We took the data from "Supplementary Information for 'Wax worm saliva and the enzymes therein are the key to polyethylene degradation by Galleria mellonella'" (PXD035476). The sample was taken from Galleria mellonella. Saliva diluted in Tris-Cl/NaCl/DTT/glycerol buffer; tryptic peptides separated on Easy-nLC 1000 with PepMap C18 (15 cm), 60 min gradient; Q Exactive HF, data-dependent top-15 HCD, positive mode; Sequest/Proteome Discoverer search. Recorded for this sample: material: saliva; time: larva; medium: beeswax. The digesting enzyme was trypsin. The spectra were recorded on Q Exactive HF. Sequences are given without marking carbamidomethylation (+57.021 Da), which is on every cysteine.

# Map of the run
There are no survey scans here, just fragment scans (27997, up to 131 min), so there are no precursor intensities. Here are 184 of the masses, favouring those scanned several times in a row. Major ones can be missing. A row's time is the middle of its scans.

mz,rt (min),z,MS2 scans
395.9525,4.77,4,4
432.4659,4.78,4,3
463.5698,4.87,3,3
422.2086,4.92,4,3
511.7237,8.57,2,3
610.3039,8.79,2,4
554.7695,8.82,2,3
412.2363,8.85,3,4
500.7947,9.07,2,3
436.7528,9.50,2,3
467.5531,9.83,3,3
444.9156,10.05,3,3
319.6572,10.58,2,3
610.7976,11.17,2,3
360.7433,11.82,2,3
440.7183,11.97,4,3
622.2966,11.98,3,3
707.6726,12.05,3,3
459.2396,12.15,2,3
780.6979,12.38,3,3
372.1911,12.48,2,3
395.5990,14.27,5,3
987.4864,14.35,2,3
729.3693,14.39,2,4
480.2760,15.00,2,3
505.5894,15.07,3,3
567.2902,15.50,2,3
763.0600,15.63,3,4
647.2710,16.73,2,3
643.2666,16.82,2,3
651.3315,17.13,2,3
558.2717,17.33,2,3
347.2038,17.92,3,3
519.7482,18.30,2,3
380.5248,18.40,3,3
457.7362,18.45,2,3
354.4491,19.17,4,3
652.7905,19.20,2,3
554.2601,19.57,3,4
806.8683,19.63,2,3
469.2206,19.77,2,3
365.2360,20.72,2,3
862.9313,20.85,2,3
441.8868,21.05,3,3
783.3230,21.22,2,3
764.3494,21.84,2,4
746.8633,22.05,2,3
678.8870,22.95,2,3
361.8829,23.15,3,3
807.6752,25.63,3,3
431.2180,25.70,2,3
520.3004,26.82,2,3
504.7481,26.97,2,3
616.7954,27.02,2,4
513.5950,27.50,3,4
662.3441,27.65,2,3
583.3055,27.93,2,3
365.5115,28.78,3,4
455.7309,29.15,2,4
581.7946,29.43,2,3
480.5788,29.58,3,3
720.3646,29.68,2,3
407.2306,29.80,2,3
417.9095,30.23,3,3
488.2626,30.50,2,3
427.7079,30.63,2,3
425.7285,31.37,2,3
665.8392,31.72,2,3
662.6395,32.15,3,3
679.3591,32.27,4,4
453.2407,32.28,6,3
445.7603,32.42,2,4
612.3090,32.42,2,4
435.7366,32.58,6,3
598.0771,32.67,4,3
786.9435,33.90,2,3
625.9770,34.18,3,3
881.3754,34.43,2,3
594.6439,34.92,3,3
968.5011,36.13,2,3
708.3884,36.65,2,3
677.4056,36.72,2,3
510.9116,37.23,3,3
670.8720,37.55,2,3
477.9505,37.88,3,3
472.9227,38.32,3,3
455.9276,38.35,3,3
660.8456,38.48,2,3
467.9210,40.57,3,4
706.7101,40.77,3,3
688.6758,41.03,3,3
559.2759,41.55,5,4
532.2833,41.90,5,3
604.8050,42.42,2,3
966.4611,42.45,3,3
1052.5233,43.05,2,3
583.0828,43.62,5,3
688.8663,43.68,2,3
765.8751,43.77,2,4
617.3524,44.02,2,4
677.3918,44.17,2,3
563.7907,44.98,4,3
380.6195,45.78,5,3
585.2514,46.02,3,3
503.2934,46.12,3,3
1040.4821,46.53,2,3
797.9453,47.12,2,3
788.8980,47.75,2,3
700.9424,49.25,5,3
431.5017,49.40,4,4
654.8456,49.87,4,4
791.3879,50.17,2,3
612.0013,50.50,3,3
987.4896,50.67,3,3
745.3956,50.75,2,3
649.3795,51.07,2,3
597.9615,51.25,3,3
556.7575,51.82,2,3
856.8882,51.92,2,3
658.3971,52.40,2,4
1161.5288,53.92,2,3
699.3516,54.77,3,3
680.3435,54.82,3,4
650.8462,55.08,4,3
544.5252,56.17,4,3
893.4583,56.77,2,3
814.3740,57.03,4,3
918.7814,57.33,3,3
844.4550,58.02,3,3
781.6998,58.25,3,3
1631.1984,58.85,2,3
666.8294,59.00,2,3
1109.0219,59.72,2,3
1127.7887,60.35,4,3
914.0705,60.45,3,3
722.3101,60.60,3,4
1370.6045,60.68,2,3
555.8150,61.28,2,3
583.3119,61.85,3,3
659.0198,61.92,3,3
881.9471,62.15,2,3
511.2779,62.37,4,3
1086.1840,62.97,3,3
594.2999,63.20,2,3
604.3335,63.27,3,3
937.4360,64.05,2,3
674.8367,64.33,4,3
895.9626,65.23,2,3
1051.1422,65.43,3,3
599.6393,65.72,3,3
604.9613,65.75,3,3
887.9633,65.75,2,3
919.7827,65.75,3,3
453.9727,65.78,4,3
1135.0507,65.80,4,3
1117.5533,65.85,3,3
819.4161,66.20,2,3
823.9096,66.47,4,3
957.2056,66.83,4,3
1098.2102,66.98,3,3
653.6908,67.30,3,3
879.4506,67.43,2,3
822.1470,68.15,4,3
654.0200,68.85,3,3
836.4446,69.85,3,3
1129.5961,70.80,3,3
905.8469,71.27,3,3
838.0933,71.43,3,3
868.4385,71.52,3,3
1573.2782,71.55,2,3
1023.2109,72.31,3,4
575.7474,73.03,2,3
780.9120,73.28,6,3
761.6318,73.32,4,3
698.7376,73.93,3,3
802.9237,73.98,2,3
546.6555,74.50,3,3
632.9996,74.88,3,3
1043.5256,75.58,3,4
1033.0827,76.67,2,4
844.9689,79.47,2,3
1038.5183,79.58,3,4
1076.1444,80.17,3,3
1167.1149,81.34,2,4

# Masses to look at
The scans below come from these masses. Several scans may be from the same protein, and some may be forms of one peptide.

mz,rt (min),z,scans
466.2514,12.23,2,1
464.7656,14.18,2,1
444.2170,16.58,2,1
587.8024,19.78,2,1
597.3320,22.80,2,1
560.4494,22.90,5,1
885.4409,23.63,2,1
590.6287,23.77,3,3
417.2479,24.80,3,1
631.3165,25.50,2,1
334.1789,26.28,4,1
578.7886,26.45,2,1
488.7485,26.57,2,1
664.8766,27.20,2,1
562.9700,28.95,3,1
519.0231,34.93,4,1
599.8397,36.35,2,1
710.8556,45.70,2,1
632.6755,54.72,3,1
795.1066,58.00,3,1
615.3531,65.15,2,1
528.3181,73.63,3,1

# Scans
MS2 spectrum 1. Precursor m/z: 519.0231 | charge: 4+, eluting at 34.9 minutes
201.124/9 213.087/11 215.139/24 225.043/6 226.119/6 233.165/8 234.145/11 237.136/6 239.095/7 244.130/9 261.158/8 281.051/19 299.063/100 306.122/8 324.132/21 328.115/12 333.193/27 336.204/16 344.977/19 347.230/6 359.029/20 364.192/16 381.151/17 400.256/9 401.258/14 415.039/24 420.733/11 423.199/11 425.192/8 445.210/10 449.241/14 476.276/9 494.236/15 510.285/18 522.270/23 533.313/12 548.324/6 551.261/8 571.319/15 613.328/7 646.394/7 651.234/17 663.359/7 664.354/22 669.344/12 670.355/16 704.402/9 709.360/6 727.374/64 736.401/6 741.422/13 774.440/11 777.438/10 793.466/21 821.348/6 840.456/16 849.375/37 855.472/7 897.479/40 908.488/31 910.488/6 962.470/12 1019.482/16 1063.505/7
Top hit: TLVVHADPDDLGLGGHELSK - very high
Source protein: Superoxide dismutase [Cu-Zn] (LOC113511438, A0ABM3MW86)
Peaks accounted for: 215.139 b2; 234.145 y2; 324.132 int HAD; 328.115 int DPD; 336.204 int VVH; 347.230 y3; 364.192 y7 2+; 381.151 int GGHE; 420.733 y8 2+; 423.199 int VHAD; 449.241 y9 2+; 476.276 y4; 613.328 y5; 669.344 y13 2+; 670.355 y6; 709.360 y7-H2O; 727.374 y7; 736.401 b7; 840.456 y8; 897.479 y9; 1063.505 b10

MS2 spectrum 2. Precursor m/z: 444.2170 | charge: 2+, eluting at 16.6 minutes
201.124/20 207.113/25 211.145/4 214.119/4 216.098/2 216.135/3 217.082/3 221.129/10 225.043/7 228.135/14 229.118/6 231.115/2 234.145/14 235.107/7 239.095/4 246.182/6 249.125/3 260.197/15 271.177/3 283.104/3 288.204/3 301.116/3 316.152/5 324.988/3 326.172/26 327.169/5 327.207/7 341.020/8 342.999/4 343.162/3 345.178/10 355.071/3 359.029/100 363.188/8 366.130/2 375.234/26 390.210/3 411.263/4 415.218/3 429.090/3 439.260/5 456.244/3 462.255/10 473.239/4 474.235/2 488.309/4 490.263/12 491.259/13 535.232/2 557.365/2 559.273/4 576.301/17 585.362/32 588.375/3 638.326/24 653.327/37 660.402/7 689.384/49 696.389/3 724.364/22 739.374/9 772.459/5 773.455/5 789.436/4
Top hit: YAYDSIR - high
Source protein: LOW QUALITY PROTEIN: protein artichoke-like (LOC113512725, A0A6J1WF46)
Peaks accounted for: 207.113 a2; 235.107 b2; 271.177 y2-NH3; 288.204 y2; 316.152 int DSI; 327.169 y5 2+; 366.130 int YDS; 375.234 y3; 473.239 y4-NH3; 490.263 y4; 653.327 y5; 724.364 y6

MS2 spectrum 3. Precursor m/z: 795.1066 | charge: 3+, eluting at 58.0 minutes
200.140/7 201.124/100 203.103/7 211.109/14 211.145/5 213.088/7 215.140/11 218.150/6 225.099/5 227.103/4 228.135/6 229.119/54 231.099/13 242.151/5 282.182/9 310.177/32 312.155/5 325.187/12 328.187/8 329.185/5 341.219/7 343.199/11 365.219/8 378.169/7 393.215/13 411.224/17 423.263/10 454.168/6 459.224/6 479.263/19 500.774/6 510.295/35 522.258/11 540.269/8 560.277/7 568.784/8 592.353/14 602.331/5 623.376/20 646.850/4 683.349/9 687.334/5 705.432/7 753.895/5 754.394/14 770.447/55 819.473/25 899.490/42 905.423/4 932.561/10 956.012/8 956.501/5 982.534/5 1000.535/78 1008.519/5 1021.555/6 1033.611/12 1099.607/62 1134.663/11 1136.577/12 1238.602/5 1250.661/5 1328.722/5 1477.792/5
Top hit: ITQIQVSHNDLTTINLLNFAK - very high
Source protein: LOW QUALITY PROTEIN: protein artichoke-like (LOC113512725, A0A6J1WF46)
Peaks accounted for: 200.140 y2-H2O; 201.124 y2-NH3; 215.140 b2; 218.150 y2; 325.187 b3-H2O; 329.185 int TIN; 341.219 int IQV; 343.199 b3; 365.219 y3; 454.168 int SHND; 479.263 y4; 560.277 b10-NH3 2+; 568.784 b10 2+; 592.353 y5; 705.432 y6; 770.447 b7; 819.473 y7; 932.561 y8; 956.012 y17-NH3 2+; 1021.555 b9; 1033.611 y9; 1134.663 y10; 1136.577 b10

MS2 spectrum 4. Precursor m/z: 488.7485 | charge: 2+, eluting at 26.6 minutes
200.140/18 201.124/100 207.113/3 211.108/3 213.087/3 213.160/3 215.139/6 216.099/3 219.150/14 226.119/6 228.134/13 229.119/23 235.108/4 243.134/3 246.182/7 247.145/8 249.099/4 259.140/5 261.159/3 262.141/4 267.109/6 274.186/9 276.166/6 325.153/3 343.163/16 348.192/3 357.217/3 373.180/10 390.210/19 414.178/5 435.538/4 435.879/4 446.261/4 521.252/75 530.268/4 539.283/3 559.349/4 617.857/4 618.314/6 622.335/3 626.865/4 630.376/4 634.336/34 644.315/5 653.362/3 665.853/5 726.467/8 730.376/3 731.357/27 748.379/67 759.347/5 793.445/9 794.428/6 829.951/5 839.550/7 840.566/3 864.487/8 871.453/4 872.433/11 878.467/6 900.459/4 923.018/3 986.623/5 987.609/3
Top hit: DLNIMNTR - very high
Source protein: LOW QUALITY PROTEIN: protein artichoke-like (LOC113512725, A0A6J1WF46)
Peaks accounted for: 200.140 int LN-CO; 201.124 a2; 211.108 b2-H2O; 216.099 int NT; 228.134 int LN; 229.119 b2; 259.140 y2-NH3; 276.166 y2; 325.153 b3-H2O; 343.163 b3; 373.180 y3-NH3; 390.210 y3; 521.252 y4; 634.336 y5; 731.357 y6-NH3; 748.379 y6

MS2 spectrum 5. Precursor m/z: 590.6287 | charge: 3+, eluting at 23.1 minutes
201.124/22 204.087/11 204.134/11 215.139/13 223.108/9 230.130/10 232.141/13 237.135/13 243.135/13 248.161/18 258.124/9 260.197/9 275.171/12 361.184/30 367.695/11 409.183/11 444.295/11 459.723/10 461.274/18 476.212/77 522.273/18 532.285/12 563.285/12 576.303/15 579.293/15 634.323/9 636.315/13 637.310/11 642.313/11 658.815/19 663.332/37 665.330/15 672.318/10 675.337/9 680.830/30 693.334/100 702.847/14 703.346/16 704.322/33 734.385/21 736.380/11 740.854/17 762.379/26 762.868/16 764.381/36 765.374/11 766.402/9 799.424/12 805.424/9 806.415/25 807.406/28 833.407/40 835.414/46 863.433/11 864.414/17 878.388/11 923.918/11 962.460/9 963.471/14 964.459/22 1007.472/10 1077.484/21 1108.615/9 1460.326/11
Top hit: HVGDLGNIEATSDGGVTK - very high
Source protein: Superoxide dismutase [Cu-Zn] (LOC113511438, A0ABM3MW86)
Peaks accounted for: 237.135 b2; 248.161 y2; 409.183 b4; 459.723 b9-NH3 2+; 461.274 y5; 522.273 b5; 576.303 y6; 579.293 b6; 663.332 y7; 693.334 b7; 764.381 y8; 806.415 b8; 835.414 y9; 964.459 y10

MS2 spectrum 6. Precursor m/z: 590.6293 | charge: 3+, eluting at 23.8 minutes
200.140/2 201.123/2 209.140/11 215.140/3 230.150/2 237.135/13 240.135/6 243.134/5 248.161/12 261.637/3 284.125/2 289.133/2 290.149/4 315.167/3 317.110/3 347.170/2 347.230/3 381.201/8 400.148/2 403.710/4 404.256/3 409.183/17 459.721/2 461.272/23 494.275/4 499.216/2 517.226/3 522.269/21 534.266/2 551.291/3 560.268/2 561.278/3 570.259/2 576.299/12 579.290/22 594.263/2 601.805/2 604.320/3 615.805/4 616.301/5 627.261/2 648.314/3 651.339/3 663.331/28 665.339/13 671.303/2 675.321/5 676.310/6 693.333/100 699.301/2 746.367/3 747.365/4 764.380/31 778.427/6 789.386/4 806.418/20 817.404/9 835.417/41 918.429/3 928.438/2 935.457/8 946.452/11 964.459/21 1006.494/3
The same precursor as scan 5. Shared peaks include that scan's b8, y2, y5, y6, y7, y8, y9 and y10.
Top hit: HVGDLGNIEATSDGGVTK - very high
Source protein: Superoxide dismutase [Cu-Zn] (LOC113511438, A0ABM3MW86)
Peaks accounted for: 201.123 int VT; 209.140 a2; 215.140 int IE-CO; 230.150 y2-H2O; 237.135 b2; 243.134 int IE; 248.161 y2; 261.637 b5 2+; 290.149 b6 2+; 315.167 int GGVT; 317.110 int SDGG; 347.170 b7 2+; 347.230 y3; 403.710 b8 2+; 409.183 b4; 459.721 b9-NH3 2+; 461.272 y5; 494.275 a5; 522.269 b5; 551.291 a6; 561.278 b6-H2O; 576.299 y6; 579.290 b6; 615.805 y13-H2O 2+; 616.301 y13-H2O 2+ iso1; 663.331 y7; 665.339 a7; 675.321 b7-H2O; 676.310 b7-NH3; 693.333 b7; 746.367 y8-H2O; 764.380 y8; 778.427 a8; 789.386 b8-NH3; 806.418 b8; 817.404 y9-H2O; 835.417 y9; 918.429 b9-NH3; 935.457 b9; 946.452 y10-H2O; 964.459 y10; 1006.494 b10

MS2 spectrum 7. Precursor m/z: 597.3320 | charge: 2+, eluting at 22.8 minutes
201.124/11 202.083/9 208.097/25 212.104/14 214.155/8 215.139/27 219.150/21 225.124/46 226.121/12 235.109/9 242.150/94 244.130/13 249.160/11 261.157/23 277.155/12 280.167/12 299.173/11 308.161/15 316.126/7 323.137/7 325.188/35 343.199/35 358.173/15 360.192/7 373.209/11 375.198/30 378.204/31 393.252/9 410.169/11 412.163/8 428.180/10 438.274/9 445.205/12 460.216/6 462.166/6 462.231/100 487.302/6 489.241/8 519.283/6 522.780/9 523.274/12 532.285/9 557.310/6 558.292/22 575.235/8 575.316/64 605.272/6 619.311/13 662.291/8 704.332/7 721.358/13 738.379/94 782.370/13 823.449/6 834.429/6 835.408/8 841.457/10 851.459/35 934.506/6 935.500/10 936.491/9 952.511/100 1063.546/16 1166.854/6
Top hit: LQTLYLSNNK - very high
Source protein: LOW QUALITY PROTEIN: protein artichoke-like (LOC113512725, A0A6J1WF46)
Peaks accounted for: 201.124 int LS; 202.083 int SN; 214.155 a2; 215.139 int TL; 225.124 b2-NH3; 242.150 b2; 244.130 y2-NH3; 249.160 int LY-CO; 261.157 y2; 277.155 int LY; 316.126 int SNN; 325.188 b3-H2O; 343.199 b3; 358.173 y3-NH3; 360.192 int TLY-H2O; 375.198 y3; 378.204 int TLY; 438.274 b4-H2O; 445.205 y4-NH3; 462.231 y4; 557.310 y5-H2O; 558.292 y5-NH3; 575.316 y5; 721.358 y6-NH3; 738.379 y6; 834.429 y7-NH3; 851.459 y7; 934.506 y8-H2O; 952.511 y8; 1063.546 y9-NH3

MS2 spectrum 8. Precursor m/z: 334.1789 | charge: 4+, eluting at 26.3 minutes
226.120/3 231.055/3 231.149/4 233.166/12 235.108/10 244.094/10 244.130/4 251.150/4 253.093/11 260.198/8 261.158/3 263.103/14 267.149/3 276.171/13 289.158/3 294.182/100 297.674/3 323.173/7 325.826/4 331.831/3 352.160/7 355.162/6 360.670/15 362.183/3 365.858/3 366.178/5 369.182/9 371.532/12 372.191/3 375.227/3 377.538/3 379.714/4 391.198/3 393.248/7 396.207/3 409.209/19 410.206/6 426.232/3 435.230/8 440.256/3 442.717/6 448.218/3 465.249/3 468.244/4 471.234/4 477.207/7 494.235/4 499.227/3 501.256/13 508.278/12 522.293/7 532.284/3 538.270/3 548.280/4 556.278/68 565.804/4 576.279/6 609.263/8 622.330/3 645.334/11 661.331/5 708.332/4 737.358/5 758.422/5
Top hit: GFKDQIHDVFK - very high
Source protein: Eukaryotic initiation factor 4A (Eif4A, A0A3G1T185)
Peaks accounted for: 276.171 y2-H2O; 294.182 y2; 323.173 y5 2+; 352.160 int HDV; 366.178 int IHD; 372.191 int KDQ; 379.714 y6 2+; 391.198 int FKD; 393.248 y3; 426.232 y10 3+; 435.230 y7-NH3 2+; 448.218 b4; 465.249 int IHDV; 471.234 b8 2+; 494.235 int DQIH; 501.256 y8 2+; 508.278 y4; 548.280 a5; 576.279 b5; 645.334 y5; 758.422 y6

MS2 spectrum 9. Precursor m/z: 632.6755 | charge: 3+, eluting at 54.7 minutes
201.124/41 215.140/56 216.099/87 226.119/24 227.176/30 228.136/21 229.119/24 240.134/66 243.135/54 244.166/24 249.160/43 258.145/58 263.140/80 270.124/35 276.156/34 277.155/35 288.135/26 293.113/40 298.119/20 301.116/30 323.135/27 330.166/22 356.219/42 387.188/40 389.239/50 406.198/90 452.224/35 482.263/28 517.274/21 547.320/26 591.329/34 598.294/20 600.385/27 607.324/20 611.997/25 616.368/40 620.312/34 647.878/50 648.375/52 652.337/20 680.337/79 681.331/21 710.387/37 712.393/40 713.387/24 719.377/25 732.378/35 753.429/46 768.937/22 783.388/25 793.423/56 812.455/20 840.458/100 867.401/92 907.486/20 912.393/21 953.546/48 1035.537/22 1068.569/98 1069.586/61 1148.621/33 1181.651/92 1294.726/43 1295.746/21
Top hit: NTGSLEILDLSHNILEK - very high
Source protein: LOW QUALITY PROTEIN: protein artichoke-like (LOC113512725, A0A6J1WF46)
Peaks accounted for: 216.099 b2; 258.145 y2-H2O; 276.156 y2; 330.166 int SLE; 356.219 int LEI; 387.188 int GSLE; 389.239 y3; 452.224 int LSHN; 591.329 y10 2+; 616.368 y5; 647.878 y11 2+; 648.375 y11 2+ iso1; 712.393 y12 2+; 753.429 y6; 768.937 y13 2+; 812.455 y14 2+; 840.458 y7; 953.546 y8; 1068.569 y9; 1181.651 y10; 1294.726 y11

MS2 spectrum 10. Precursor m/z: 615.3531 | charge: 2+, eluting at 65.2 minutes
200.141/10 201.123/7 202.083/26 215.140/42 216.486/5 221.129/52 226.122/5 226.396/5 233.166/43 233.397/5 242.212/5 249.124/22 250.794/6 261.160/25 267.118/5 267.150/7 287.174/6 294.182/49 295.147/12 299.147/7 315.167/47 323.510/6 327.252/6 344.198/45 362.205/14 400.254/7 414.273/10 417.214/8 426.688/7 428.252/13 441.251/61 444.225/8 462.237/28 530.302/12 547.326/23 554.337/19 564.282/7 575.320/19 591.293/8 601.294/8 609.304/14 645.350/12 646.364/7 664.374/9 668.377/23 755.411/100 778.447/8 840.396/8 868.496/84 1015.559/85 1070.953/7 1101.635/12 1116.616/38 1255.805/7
Top hit: ITFLSNIFFK - very high
Source protein: LOW QUALITY PROTEIN: protein artichoke-like (LOC113512725, A0A6J1WF46)
Peaks accounted for: 201.123 int LS; 202.083 int SN; 215.140 b2; 221.129 int TF-CO; 233.166 int FL-CO; 249.124 int TF; 261.160 int FL; 267.150 int FF-CO; 294.182 y2; 295.147 int FF; 315.167 int LSN; 344.198 b3-H2O; 362.205 b3; 428.252 int LSNI; 441.251 y3; 462.237 int FLSN; 554.337 y4; 668.377 y5; 755.411 y6; 868.496 y7; 1015.559 y8; 1116.616 y9

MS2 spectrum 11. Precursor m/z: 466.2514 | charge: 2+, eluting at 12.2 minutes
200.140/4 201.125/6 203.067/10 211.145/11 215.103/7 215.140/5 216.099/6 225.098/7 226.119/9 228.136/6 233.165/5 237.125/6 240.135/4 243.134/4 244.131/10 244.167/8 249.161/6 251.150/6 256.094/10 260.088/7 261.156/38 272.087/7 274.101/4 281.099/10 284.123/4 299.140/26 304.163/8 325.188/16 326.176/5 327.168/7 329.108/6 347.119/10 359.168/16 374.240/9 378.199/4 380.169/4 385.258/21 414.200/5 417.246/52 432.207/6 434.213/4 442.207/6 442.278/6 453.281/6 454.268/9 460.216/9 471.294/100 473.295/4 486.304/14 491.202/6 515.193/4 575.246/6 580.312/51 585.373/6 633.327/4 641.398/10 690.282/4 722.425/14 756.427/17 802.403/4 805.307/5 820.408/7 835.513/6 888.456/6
Top hit: SSDGIPLNK as its M+1 isotope - very high
Source protein: LOW QUALITY PROTEIN: protein artichoke-like (LOC113512725, A0A6J1WF46)
Peaks accounted for: 244.131 y2-NH3; 260.088 int SDG; 261.156 y2; 272.087 b3-H2O; 325.188 int PLN; 329.108 b4-H2O; 347.119 b4; 374.240 y3; 453.281 y4-H2O; 454.268 y4-NH3; 471.294 y4; 641.398 y6; 756.427 y7

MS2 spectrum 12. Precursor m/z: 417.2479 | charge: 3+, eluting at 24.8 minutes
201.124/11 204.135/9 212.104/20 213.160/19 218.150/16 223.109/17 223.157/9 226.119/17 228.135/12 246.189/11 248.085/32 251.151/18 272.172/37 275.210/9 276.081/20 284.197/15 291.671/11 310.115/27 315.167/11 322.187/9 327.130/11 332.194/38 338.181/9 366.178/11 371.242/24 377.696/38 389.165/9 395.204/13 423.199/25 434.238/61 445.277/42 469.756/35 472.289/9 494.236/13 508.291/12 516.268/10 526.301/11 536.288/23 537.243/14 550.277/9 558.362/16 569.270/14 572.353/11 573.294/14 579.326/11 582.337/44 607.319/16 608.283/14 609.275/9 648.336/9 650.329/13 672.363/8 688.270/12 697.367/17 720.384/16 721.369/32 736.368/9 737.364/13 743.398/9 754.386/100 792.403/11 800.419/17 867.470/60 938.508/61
Top hit: VVIALGDHLNAK - very high
Source protein: Eukaryotic initiation factor 4A (Eif4A, A0A3G1T185)
Peaks accounted for: 201.124 y2-NH3; 213.160 int VI; 218.150 y2; 223.157 int HL-CO; 228.135 int LN; 251.151 int HL; 284.197 int VIA; 291.671 y5 2+; 310.115 int GDH; 315.167 y3-NH3; 332.194 y3; 366.178 int DHL; 377.696 y7 2+; 423.199 int LGDH; 434.238 y8 2+; 445.277 y4; 469.756 y9 2+; 526.301 y10 2+; 582.337 y5; 697.367 y6; 737.364 y7-NH3; 754.386 y7; 867.470 y8; 938.508 y9

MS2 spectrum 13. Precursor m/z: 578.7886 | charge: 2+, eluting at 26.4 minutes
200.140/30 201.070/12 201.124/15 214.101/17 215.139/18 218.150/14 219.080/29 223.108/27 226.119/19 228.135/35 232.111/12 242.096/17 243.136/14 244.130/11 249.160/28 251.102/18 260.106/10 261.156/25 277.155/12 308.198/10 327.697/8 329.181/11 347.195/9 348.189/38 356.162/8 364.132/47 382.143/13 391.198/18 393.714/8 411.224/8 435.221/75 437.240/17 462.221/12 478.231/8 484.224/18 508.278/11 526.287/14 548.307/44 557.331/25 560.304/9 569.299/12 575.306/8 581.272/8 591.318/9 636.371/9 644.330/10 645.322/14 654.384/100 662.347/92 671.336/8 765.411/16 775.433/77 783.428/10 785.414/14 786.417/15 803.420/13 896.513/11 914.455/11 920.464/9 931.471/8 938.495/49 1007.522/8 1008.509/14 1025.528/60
Top hit: MSYLNLSSNK - very high
Source protein: LOW QUALITY PROTEIN: protein artichoke-like (LOC113512725, A0A6J1WF46)
Peaks accounted for: 200.140 int LN-CO; 201.070 b2-H2O; 201.124 int LS; 219.080 b2; 223.108 int SY-CO; 228.135 int LN; 244.130 y2-NH3; 249.160 int YL-CO; 251.102 int SY; 261.156 y2; 277.155 int YL; 348.189 y3; 364.132 b3-H2O; 382.143 b3; 391.198 int YLN; 435.221 y4; 478.231 int SYLN; 548.307 y5; 645.322 y6-NH3; 662.347 y6; 775.433 y7; 938.495 y8; 1007.522 y9-H2O; 1008.509 y9-NH3; 1025.528 y9

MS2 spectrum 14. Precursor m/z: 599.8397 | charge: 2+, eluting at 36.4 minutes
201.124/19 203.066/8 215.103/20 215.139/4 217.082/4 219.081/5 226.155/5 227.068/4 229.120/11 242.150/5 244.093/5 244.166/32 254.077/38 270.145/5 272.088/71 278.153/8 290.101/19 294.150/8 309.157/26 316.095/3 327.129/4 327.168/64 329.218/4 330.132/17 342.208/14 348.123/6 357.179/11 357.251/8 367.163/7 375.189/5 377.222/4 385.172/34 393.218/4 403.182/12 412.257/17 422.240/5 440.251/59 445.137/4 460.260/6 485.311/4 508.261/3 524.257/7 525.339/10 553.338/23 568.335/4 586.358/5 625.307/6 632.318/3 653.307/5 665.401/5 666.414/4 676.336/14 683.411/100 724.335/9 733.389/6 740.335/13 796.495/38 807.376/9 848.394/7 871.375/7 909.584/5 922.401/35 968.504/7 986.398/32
Top hit: DSSILPTQIPK - very high
Source protein: LOW QUALITY PROTEIN: protein artichoke-like (LOC113512725, A0A6J1WF46)
Peaks accounted for: 203.066 b2; 226.155 y2-H2O; 244.166 y2; 272.088 b3-H2O; 290.101 b3; 309.157 int PTQ-H2O; 327.168 int PTQ; 342.208 y6 2+; 357.251 y3; 375.189 a4; 385.172 b4-H2O; 403.182 b4; 440.251 int LPTQ; 485.311 y4; 586.358 y5; 665.401 y6-H2O; 683.411 y6; 796.495 y7; 909.584 y8
Further peaks fit a co-eluting peptide: DVDM[+15.9949]SEMVMK/2 at m/z 600.75, with 215.103 b2; 278.153 y2; 330.132 b3; 377.222 y3; 508.261 y4; 724.335 y6; 871.375 y7; 986.398 y8

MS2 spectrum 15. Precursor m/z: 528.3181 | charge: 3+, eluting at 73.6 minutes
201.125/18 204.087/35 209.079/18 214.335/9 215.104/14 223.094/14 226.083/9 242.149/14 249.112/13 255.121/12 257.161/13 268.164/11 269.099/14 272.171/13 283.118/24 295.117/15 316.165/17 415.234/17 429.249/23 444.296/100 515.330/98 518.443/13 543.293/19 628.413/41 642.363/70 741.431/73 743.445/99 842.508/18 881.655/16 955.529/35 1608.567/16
Top hit: VPAFLNVVDIAGLVR - very high
Source protein: Obg-like ATPase 1 (LOC113517589, A0ABM3MGR8)
Peaks accounted for: 215.104 int VD; 242.149 int IAG; 257.161 y2-NH3; 268.164 b3; 316.165 int PAF; 415.234 b4; 429.249 int PAFL; 444.296 y4; 515.330 y5; 543.293 int PAFLN; 628.413 y6; 642.363 b6; 741.431 b7; 743.445 y7; 842.508 y8; 955.529 b9

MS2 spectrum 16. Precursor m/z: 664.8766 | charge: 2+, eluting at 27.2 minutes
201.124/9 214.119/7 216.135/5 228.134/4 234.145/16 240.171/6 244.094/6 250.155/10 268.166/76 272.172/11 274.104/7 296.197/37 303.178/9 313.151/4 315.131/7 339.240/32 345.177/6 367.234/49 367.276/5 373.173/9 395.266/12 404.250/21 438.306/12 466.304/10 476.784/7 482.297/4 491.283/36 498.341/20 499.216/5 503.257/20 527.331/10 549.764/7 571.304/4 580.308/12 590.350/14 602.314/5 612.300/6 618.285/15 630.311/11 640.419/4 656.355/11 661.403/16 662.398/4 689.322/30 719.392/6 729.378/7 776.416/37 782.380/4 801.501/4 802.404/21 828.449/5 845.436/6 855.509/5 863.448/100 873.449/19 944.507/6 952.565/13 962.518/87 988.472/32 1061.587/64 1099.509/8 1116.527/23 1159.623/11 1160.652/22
Top hit: APVVVSGEVSGLSK - very high
Source protein: Superoxide dismutase [Cu-Zn] (LOC113511438, A0ABM3MW86)
Peaks accounted for: 201.124 int LS; 216.135 y2-H2O; 234.145 y2; 240.171 a3; 250.155 b3-H2O; 268.166 b3; 274.104 int SGE; 296.197 int PVV; 339.240 a4; 345.177 int SGLS; 367.234 b4; 373.173 int VSGE; 395.266 int PVVV; 404.250 y4; 438.306 a5; 466.304 b5; 482.297 int PVVVS; 491.283 y5; 590.350 y6; 719.392 y7; 776.416 y8; 845.436 y9-H2O; 863.448 y9; 944.507 y10-H2O; 962.518 y10; 1061.587 y11; 1160.652 y12

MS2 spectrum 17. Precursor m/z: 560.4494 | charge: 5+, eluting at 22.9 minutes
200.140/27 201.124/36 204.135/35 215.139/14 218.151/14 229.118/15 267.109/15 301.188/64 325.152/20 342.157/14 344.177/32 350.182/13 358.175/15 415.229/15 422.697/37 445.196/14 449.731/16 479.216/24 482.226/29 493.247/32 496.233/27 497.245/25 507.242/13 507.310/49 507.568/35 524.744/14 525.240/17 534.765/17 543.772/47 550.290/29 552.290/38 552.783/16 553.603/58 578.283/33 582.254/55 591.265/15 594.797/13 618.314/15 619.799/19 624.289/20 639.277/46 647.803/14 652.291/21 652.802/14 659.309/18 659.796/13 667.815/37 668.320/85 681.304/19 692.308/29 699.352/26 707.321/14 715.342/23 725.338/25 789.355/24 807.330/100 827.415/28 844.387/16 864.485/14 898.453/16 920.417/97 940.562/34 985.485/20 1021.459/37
Top hit: HGFHVHEFGDNTN[+0.9840]GCTSAGAHFNPGK as its M+2 isotope - high
Source protein: Superoxide dismutase [Cu-Zn] (LOC113511438, A0ABM3MW86)
Peaks accounted for: 204.135 y2; 301.188 y3; 342.157 b3; 350.182 y6 2+; 358.175 b6 2+; 415.229 y4; 422.697 b7 2+; 449.731 y9 2+; 479.216 b4; 493.247 y10 2+; 496.233 b8 2+; 524.744 b9 2+; 534.765 y11-H2O 2+; 543.772 y11 2+; 550.290 a5; 578.283 b5; 582.254 b10 2+; 639.277 b11 2+; 652.291 y13 2+; 699.352 y6; 715.342 b6; 827.415 y8; 844.387 b7; 898.453 y9; 985.485 y10

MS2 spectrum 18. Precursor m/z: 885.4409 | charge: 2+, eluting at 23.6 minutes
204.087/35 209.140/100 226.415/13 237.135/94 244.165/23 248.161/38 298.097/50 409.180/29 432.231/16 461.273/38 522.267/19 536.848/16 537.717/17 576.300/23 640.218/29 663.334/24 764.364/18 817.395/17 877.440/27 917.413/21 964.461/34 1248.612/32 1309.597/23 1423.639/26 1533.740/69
The same neutral mass as scan 6, in a different charge state and at about the same time. The peaks in common include scan 6's b4, b5, y2, y5, y6, y7, y8 and y10.
Top hit: HVGDLGNIEATSDGGVTK - very high
Source protein: Superoxide dismutase [Cu-Zn] (LOC113511438, A0ABM3MW86)
Peaks accounted for: 209.140 a2; 237.135 b2; 248.161 y2; 409.180 b4; 461.273 y5; 522.267 b5; 576.300 y6; 663.334 y7; 764.364 y8; 817.395 y9-H2O; 964.461 y10; 1248.612 y13; 1309.597 b13; 1423.639 b15; 1533.740 y16

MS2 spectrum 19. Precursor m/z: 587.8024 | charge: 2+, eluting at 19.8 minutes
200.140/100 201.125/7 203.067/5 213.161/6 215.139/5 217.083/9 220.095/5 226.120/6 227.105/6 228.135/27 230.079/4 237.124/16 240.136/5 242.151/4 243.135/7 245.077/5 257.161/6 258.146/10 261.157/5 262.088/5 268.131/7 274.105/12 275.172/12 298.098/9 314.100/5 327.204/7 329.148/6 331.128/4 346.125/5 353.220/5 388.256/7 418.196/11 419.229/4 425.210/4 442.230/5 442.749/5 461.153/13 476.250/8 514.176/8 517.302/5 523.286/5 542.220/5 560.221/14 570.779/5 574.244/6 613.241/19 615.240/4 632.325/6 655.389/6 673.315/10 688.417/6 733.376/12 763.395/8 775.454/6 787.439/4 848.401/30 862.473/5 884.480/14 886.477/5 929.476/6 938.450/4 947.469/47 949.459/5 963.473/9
Top hit: NIVDTDEIQK - very high
Source protein: LOW QUALITY PROTEIN: protein artichoke-like (LOC113512725, A0A6J1WF46)
Peaks accounted for: 200.140 a2; 213.161 int IV; 215.139 int EI-CO; 217.083 int DT; 228.135 b2; 242.151 int IQ; 243.135 int EI; 245.077 int DE; 257.161 y2-H2O; 258.146 y2-NH3; 275.172 y2; 327.204 b3; 346.125 int TDE; 388.256 y3; 442.230 b4; 461.153 int DTDE; 517.302 y4; 632.325 y5; 733.376 y6; 848.401 y7; 947.469 y8

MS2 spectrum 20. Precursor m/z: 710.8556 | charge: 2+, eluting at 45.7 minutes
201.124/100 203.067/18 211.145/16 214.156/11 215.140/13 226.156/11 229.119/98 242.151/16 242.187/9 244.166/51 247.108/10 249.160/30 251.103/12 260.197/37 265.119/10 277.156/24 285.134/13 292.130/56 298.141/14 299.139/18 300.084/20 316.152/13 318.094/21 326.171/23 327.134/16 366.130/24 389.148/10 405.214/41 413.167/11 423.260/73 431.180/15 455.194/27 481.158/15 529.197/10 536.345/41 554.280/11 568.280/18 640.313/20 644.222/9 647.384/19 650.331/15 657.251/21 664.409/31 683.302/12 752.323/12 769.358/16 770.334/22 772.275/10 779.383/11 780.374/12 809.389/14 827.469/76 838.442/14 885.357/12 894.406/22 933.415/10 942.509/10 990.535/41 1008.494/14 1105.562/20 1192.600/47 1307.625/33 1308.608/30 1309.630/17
Top hit: LDSDYYQIYLK - very high
Source protein: LOW QUALITY PROTEIN: protein artichoke-like (LOC113512725, A0A6J1WF46)
Peaks accounted for: 201.124 a2; 203.067 int DS; 214.156 int QI-CO; 229.119 b2; 242.151 int QI; 242.187 y2-H2O; 249.160 int IY-CO; 260.197 y2; 277.156 int IY; 292.130 int YQ; 298.141 b3-H2O; 299.139 int YY-CO; 300.084 int DSD-H2O; 316.152 b3; 318.094 int DSD; 327.134 int YY; 366.130 int SDY; 405.214 int YQI; 413.167 b4-H2O; 423.260 y3; 431.180 b4; 455.194 int YYQ; 481.158 int DSDY; 529.197 int SDYY; 536.345 y4; 568.280 int YYQI; 647.384 y5-NH3; 664.409 y5; 827.469 y6; 885.357 b7; 990.535 y7; 1105.562 y8; 1192.600 y9; 1307.625 y10

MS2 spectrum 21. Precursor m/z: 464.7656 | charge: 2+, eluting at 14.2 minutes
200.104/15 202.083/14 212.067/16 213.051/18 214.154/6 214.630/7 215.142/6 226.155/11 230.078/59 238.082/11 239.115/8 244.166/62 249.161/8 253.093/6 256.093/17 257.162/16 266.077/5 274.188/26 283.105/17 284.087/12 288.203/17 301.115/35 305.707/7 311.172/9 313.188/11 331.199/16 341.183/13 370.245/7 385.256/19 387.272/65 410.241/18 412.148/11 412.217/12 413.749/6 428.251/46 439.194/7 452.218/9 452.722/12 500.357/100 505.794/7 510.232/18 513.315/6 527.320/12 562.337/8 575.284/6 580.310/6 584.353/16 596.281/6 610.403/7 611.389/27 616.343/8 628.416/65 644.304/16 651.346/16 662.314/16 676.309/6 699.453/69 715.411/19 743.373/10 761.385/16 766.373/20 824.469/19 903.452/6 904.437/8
Top hit: DNAQIIVR - very high
Source protein: LOW QUALITY PROTEIN: protein artichoke-like (LOC113512725, A0A6J1WF46)
Peaks accounted for: 200.104 int AQ; 202.083 a2; 212.067 b2-H2O; 213.051 b2-NH3; 230.078 b2; 257.162 y2-NH3; 274.188 y2; 283.105 b3-H2O; 284.087 b3-NH3; 301.115 b3; 313.188 int AQI; 370.245 y3-NH3; 387.272 y3; 412.148 b4-NH3; 500.357 y4; 611.389 y5-NH3; 628.416 y5; 699.453 y6

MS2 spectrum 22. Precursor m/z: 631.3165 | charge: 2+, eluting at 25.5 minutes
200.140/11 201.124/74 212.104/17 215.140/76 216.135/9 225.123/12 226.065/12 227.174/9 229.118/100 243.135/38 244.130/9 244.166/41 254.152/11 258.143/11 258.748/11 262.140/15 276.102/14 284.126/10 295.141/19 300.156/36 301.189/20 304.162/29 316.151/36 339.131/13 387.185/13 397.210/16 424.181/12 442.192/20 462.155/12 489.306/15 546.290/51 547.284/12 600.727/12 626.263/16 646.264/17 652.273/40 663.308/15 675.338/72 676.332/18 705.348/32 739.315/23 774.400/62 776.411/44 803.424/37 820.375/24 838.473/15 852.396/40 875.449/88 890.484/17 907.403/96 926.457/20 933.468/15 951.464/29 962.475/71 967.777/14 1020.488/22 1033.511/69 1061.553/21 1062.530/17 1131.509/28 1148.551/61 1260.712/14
Top hit: LDASTVEIEER - very high
Source protein: Septin (LOC113514980, A0ABM3MKL3)
Peaks accounted for: 201.124 a2; 215.140 int EI-CO; 225.123 int EI-H2O; 229.118 b2; 243.135 int EI; 300.156 b3; 304.162 y2; 387.185 b4; 546.290 y4; 675.338 y5; 774.400 y6; 875.449 y7; 962.475 y8; 1033.511 y9; 1131.509 y10-NH3; 1148.551 y10

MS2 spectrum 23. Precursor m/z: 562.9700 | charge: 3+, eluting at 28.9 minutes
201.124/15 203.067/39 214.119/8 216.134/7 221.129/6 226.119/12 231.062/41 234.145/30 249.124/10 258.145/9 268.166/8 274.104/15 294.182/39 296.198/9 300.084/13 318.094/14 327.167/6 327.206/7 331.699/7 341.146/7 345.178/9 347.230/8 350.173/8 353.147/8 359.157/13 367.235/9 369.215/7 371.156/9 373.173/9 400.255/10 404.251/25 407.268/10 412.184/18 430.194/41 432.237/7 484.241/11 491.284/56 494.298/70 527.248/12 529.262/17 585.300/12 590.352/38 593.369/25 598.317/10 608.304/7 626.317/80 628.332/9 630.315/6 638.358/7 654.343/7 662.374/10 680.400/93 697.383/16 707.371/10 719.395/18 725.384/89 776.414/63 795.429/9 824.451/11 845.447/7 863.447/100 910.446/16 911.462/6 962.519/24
Relative to scan 16, the neutral mass is about 358.15 Da heavier. The peaks in common include that scan's y2, y4, y5, y6, y7, y8, y9 and y10. Shifted by that mass: scan 16's b3 to 626.317 (b6 here), b4 to 725.384 (b7 here), b5 to 824.451 (b8 here).
Top hit: DDKAPVVVSGEVSGLSK - very high
Source protein: Superoxide dismutase [Cu-Zn] (LOC113511438, A0ABM3MW86)
Peaks accounted for: 201.124 int LS; 203.067 a2; 216.134 y2-H2O; 231.062 b2; 234.145 y2; 258.145 int SGL; 268.166 int APV; 274.104 int SGE; 296.198 int PVV; 341.146 b3-H2O; 345.178 int SGLS; 347.230 y3; 359.157 b3; 367.235 int APVV; 373.173 int VSGE; 404.251 y4; 412.184 b4-H2O; 430.194 b4; 491.284 y5; 527.248 b5; 590.352 y6; 598.317 a6; 608.304 b6-H2O; 626.317 b6; 707.371 b7-H2O; 719.395 y7; 725.384 b7; 776.414 y8; 824.451 b8; 863.447 y9; 962.519 y10

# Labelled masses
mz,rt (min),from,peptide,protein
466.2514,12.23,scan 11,SSDGIPLNK as its M+1 isotope,LOW QUALITY PROTEIN: protein artichoke-like (A0A6J1WF46)
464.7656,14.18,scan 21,DNAQIIVR,LOW QUALITY PROTEIN: protein artichoke-like (A0A6J1WF46)
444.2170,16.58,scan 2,YAYDSIR,LOW QUALITY PROTEIN: protein artichoke-like (A0A6J1WF46)
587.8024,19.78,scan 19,NIVDTDEIQK,LOW QUALITY PROTEIN: protein artichoke-like (A0A6J1WF46)
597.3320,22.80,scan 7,LQTLYLSNNK,LOW QUALITY PROTEIN: protein artichoke-like (A0A6J1WF46)
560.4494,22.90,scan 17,HGFHVHEFGDNTN[+0.9840]GCTSAGAHFNPGK as its M+2 isotope,Superoxide dismutase [Cu-Zn] (A0ABM3MW86)
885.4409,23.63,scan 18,HVGDLGNIEATSDGGVTK,Superoxide dismutase [Cu-Zn] (A0ABM3MW86)
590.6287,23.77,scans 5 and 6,HVGDLGNIEATSDGGVTK,Superoxide dismutase [Cu-Zn] (A0ABM3MW86)
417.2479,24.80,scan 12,VVIALGDHLNAK,Eif4A
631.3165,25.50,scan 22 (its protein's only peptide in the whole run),LDASTVEIEER,Septin (A0ABM3MKL3) (rests on one peptide)
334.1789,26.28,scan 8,GFKDQIHDVFK,Eif4A
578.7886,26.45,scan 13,MSYLNLSSNK,LOW QUALITY PROTEIN: protein artichoke-like (A0A6J1WF46)
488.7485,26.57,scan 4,DLNIMNTR,LOW QUALITY PROTEIN: protein artichoke-like (A0A6J1WF46)
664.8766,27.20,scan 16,APVVVSGEVSGLSK,Superoxide dismutase [Cu-Zn] (A0ABM3MW86)
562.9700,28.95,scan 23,DDKAPVVVSGEVSGLSK,Superoxide dismutase [Cu-Zn] (A0ABM3MW86)
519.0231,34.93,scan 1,TLVVHADPDDLGLGGHELSK,Superoxide dismutase [Cu-Zn] (A0ABM3MW86)
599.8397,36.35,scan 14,DSSILPTQIPK,LOW QUALITY PROTEIN: protein artichoke-like (A0A6J1WF46)
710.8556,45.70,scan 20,LDSDYYQIYLK,LOW QUALITY PROTEIN: protein artichoke-like (A0A6J1WF46)
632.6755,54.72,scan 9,NTGSLEILDLSHNILEK,LOW QUALITY PROTEIN: protein artichoke-like (A0A6J1WF46)
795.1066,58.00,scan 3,ITQIQVSHNDLTTINLLNFAK,LOW QUALITY PROTEIN: protein artichoke-like (A0A6J1WF46)
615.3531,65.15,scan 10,ITFLSNIFFK,LOW QUALITY PROTEIN: protein artichoke-like (A0A6J1WF46)
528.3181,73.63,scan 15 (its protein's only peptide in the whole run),VPAFLNVVDIAGLVR,Obg-like ATPase 1 (A0ABM3MGR8) (rests on one peptide)

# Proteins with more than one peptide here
- Scans 1, 5, 6, 16, 17, 18 and 23: 5 peptides of Superoxide dismutase [Cu-Zn] (LOC113511438, A0ABM3MW86). These scans cover residues 23-39, 42-67, 79-96 and 116-135 of its 154 residues.
- Scans 2, 3, 4, 7, 9, 10, 11, 13, 14, 19, 20 and 21: 12 peptides of LOW QUALITY PROTEIN: protein artichoke-like (LOC113512725, A0A6J1WF46). These scans cover residues 51-57, 83-93, 101-120, 146-166, 248-257, 329-338, 536-543, 578-594, 723-732, 932-941 and 975-982 of its 1047 residues.
- Scans 8 and 12: 2 peptides of Eukaryotic initiation factor 4A (Eif4A, A0A3G1T185). These scans cover residues 134-145 and 205-215 of its 420 residues.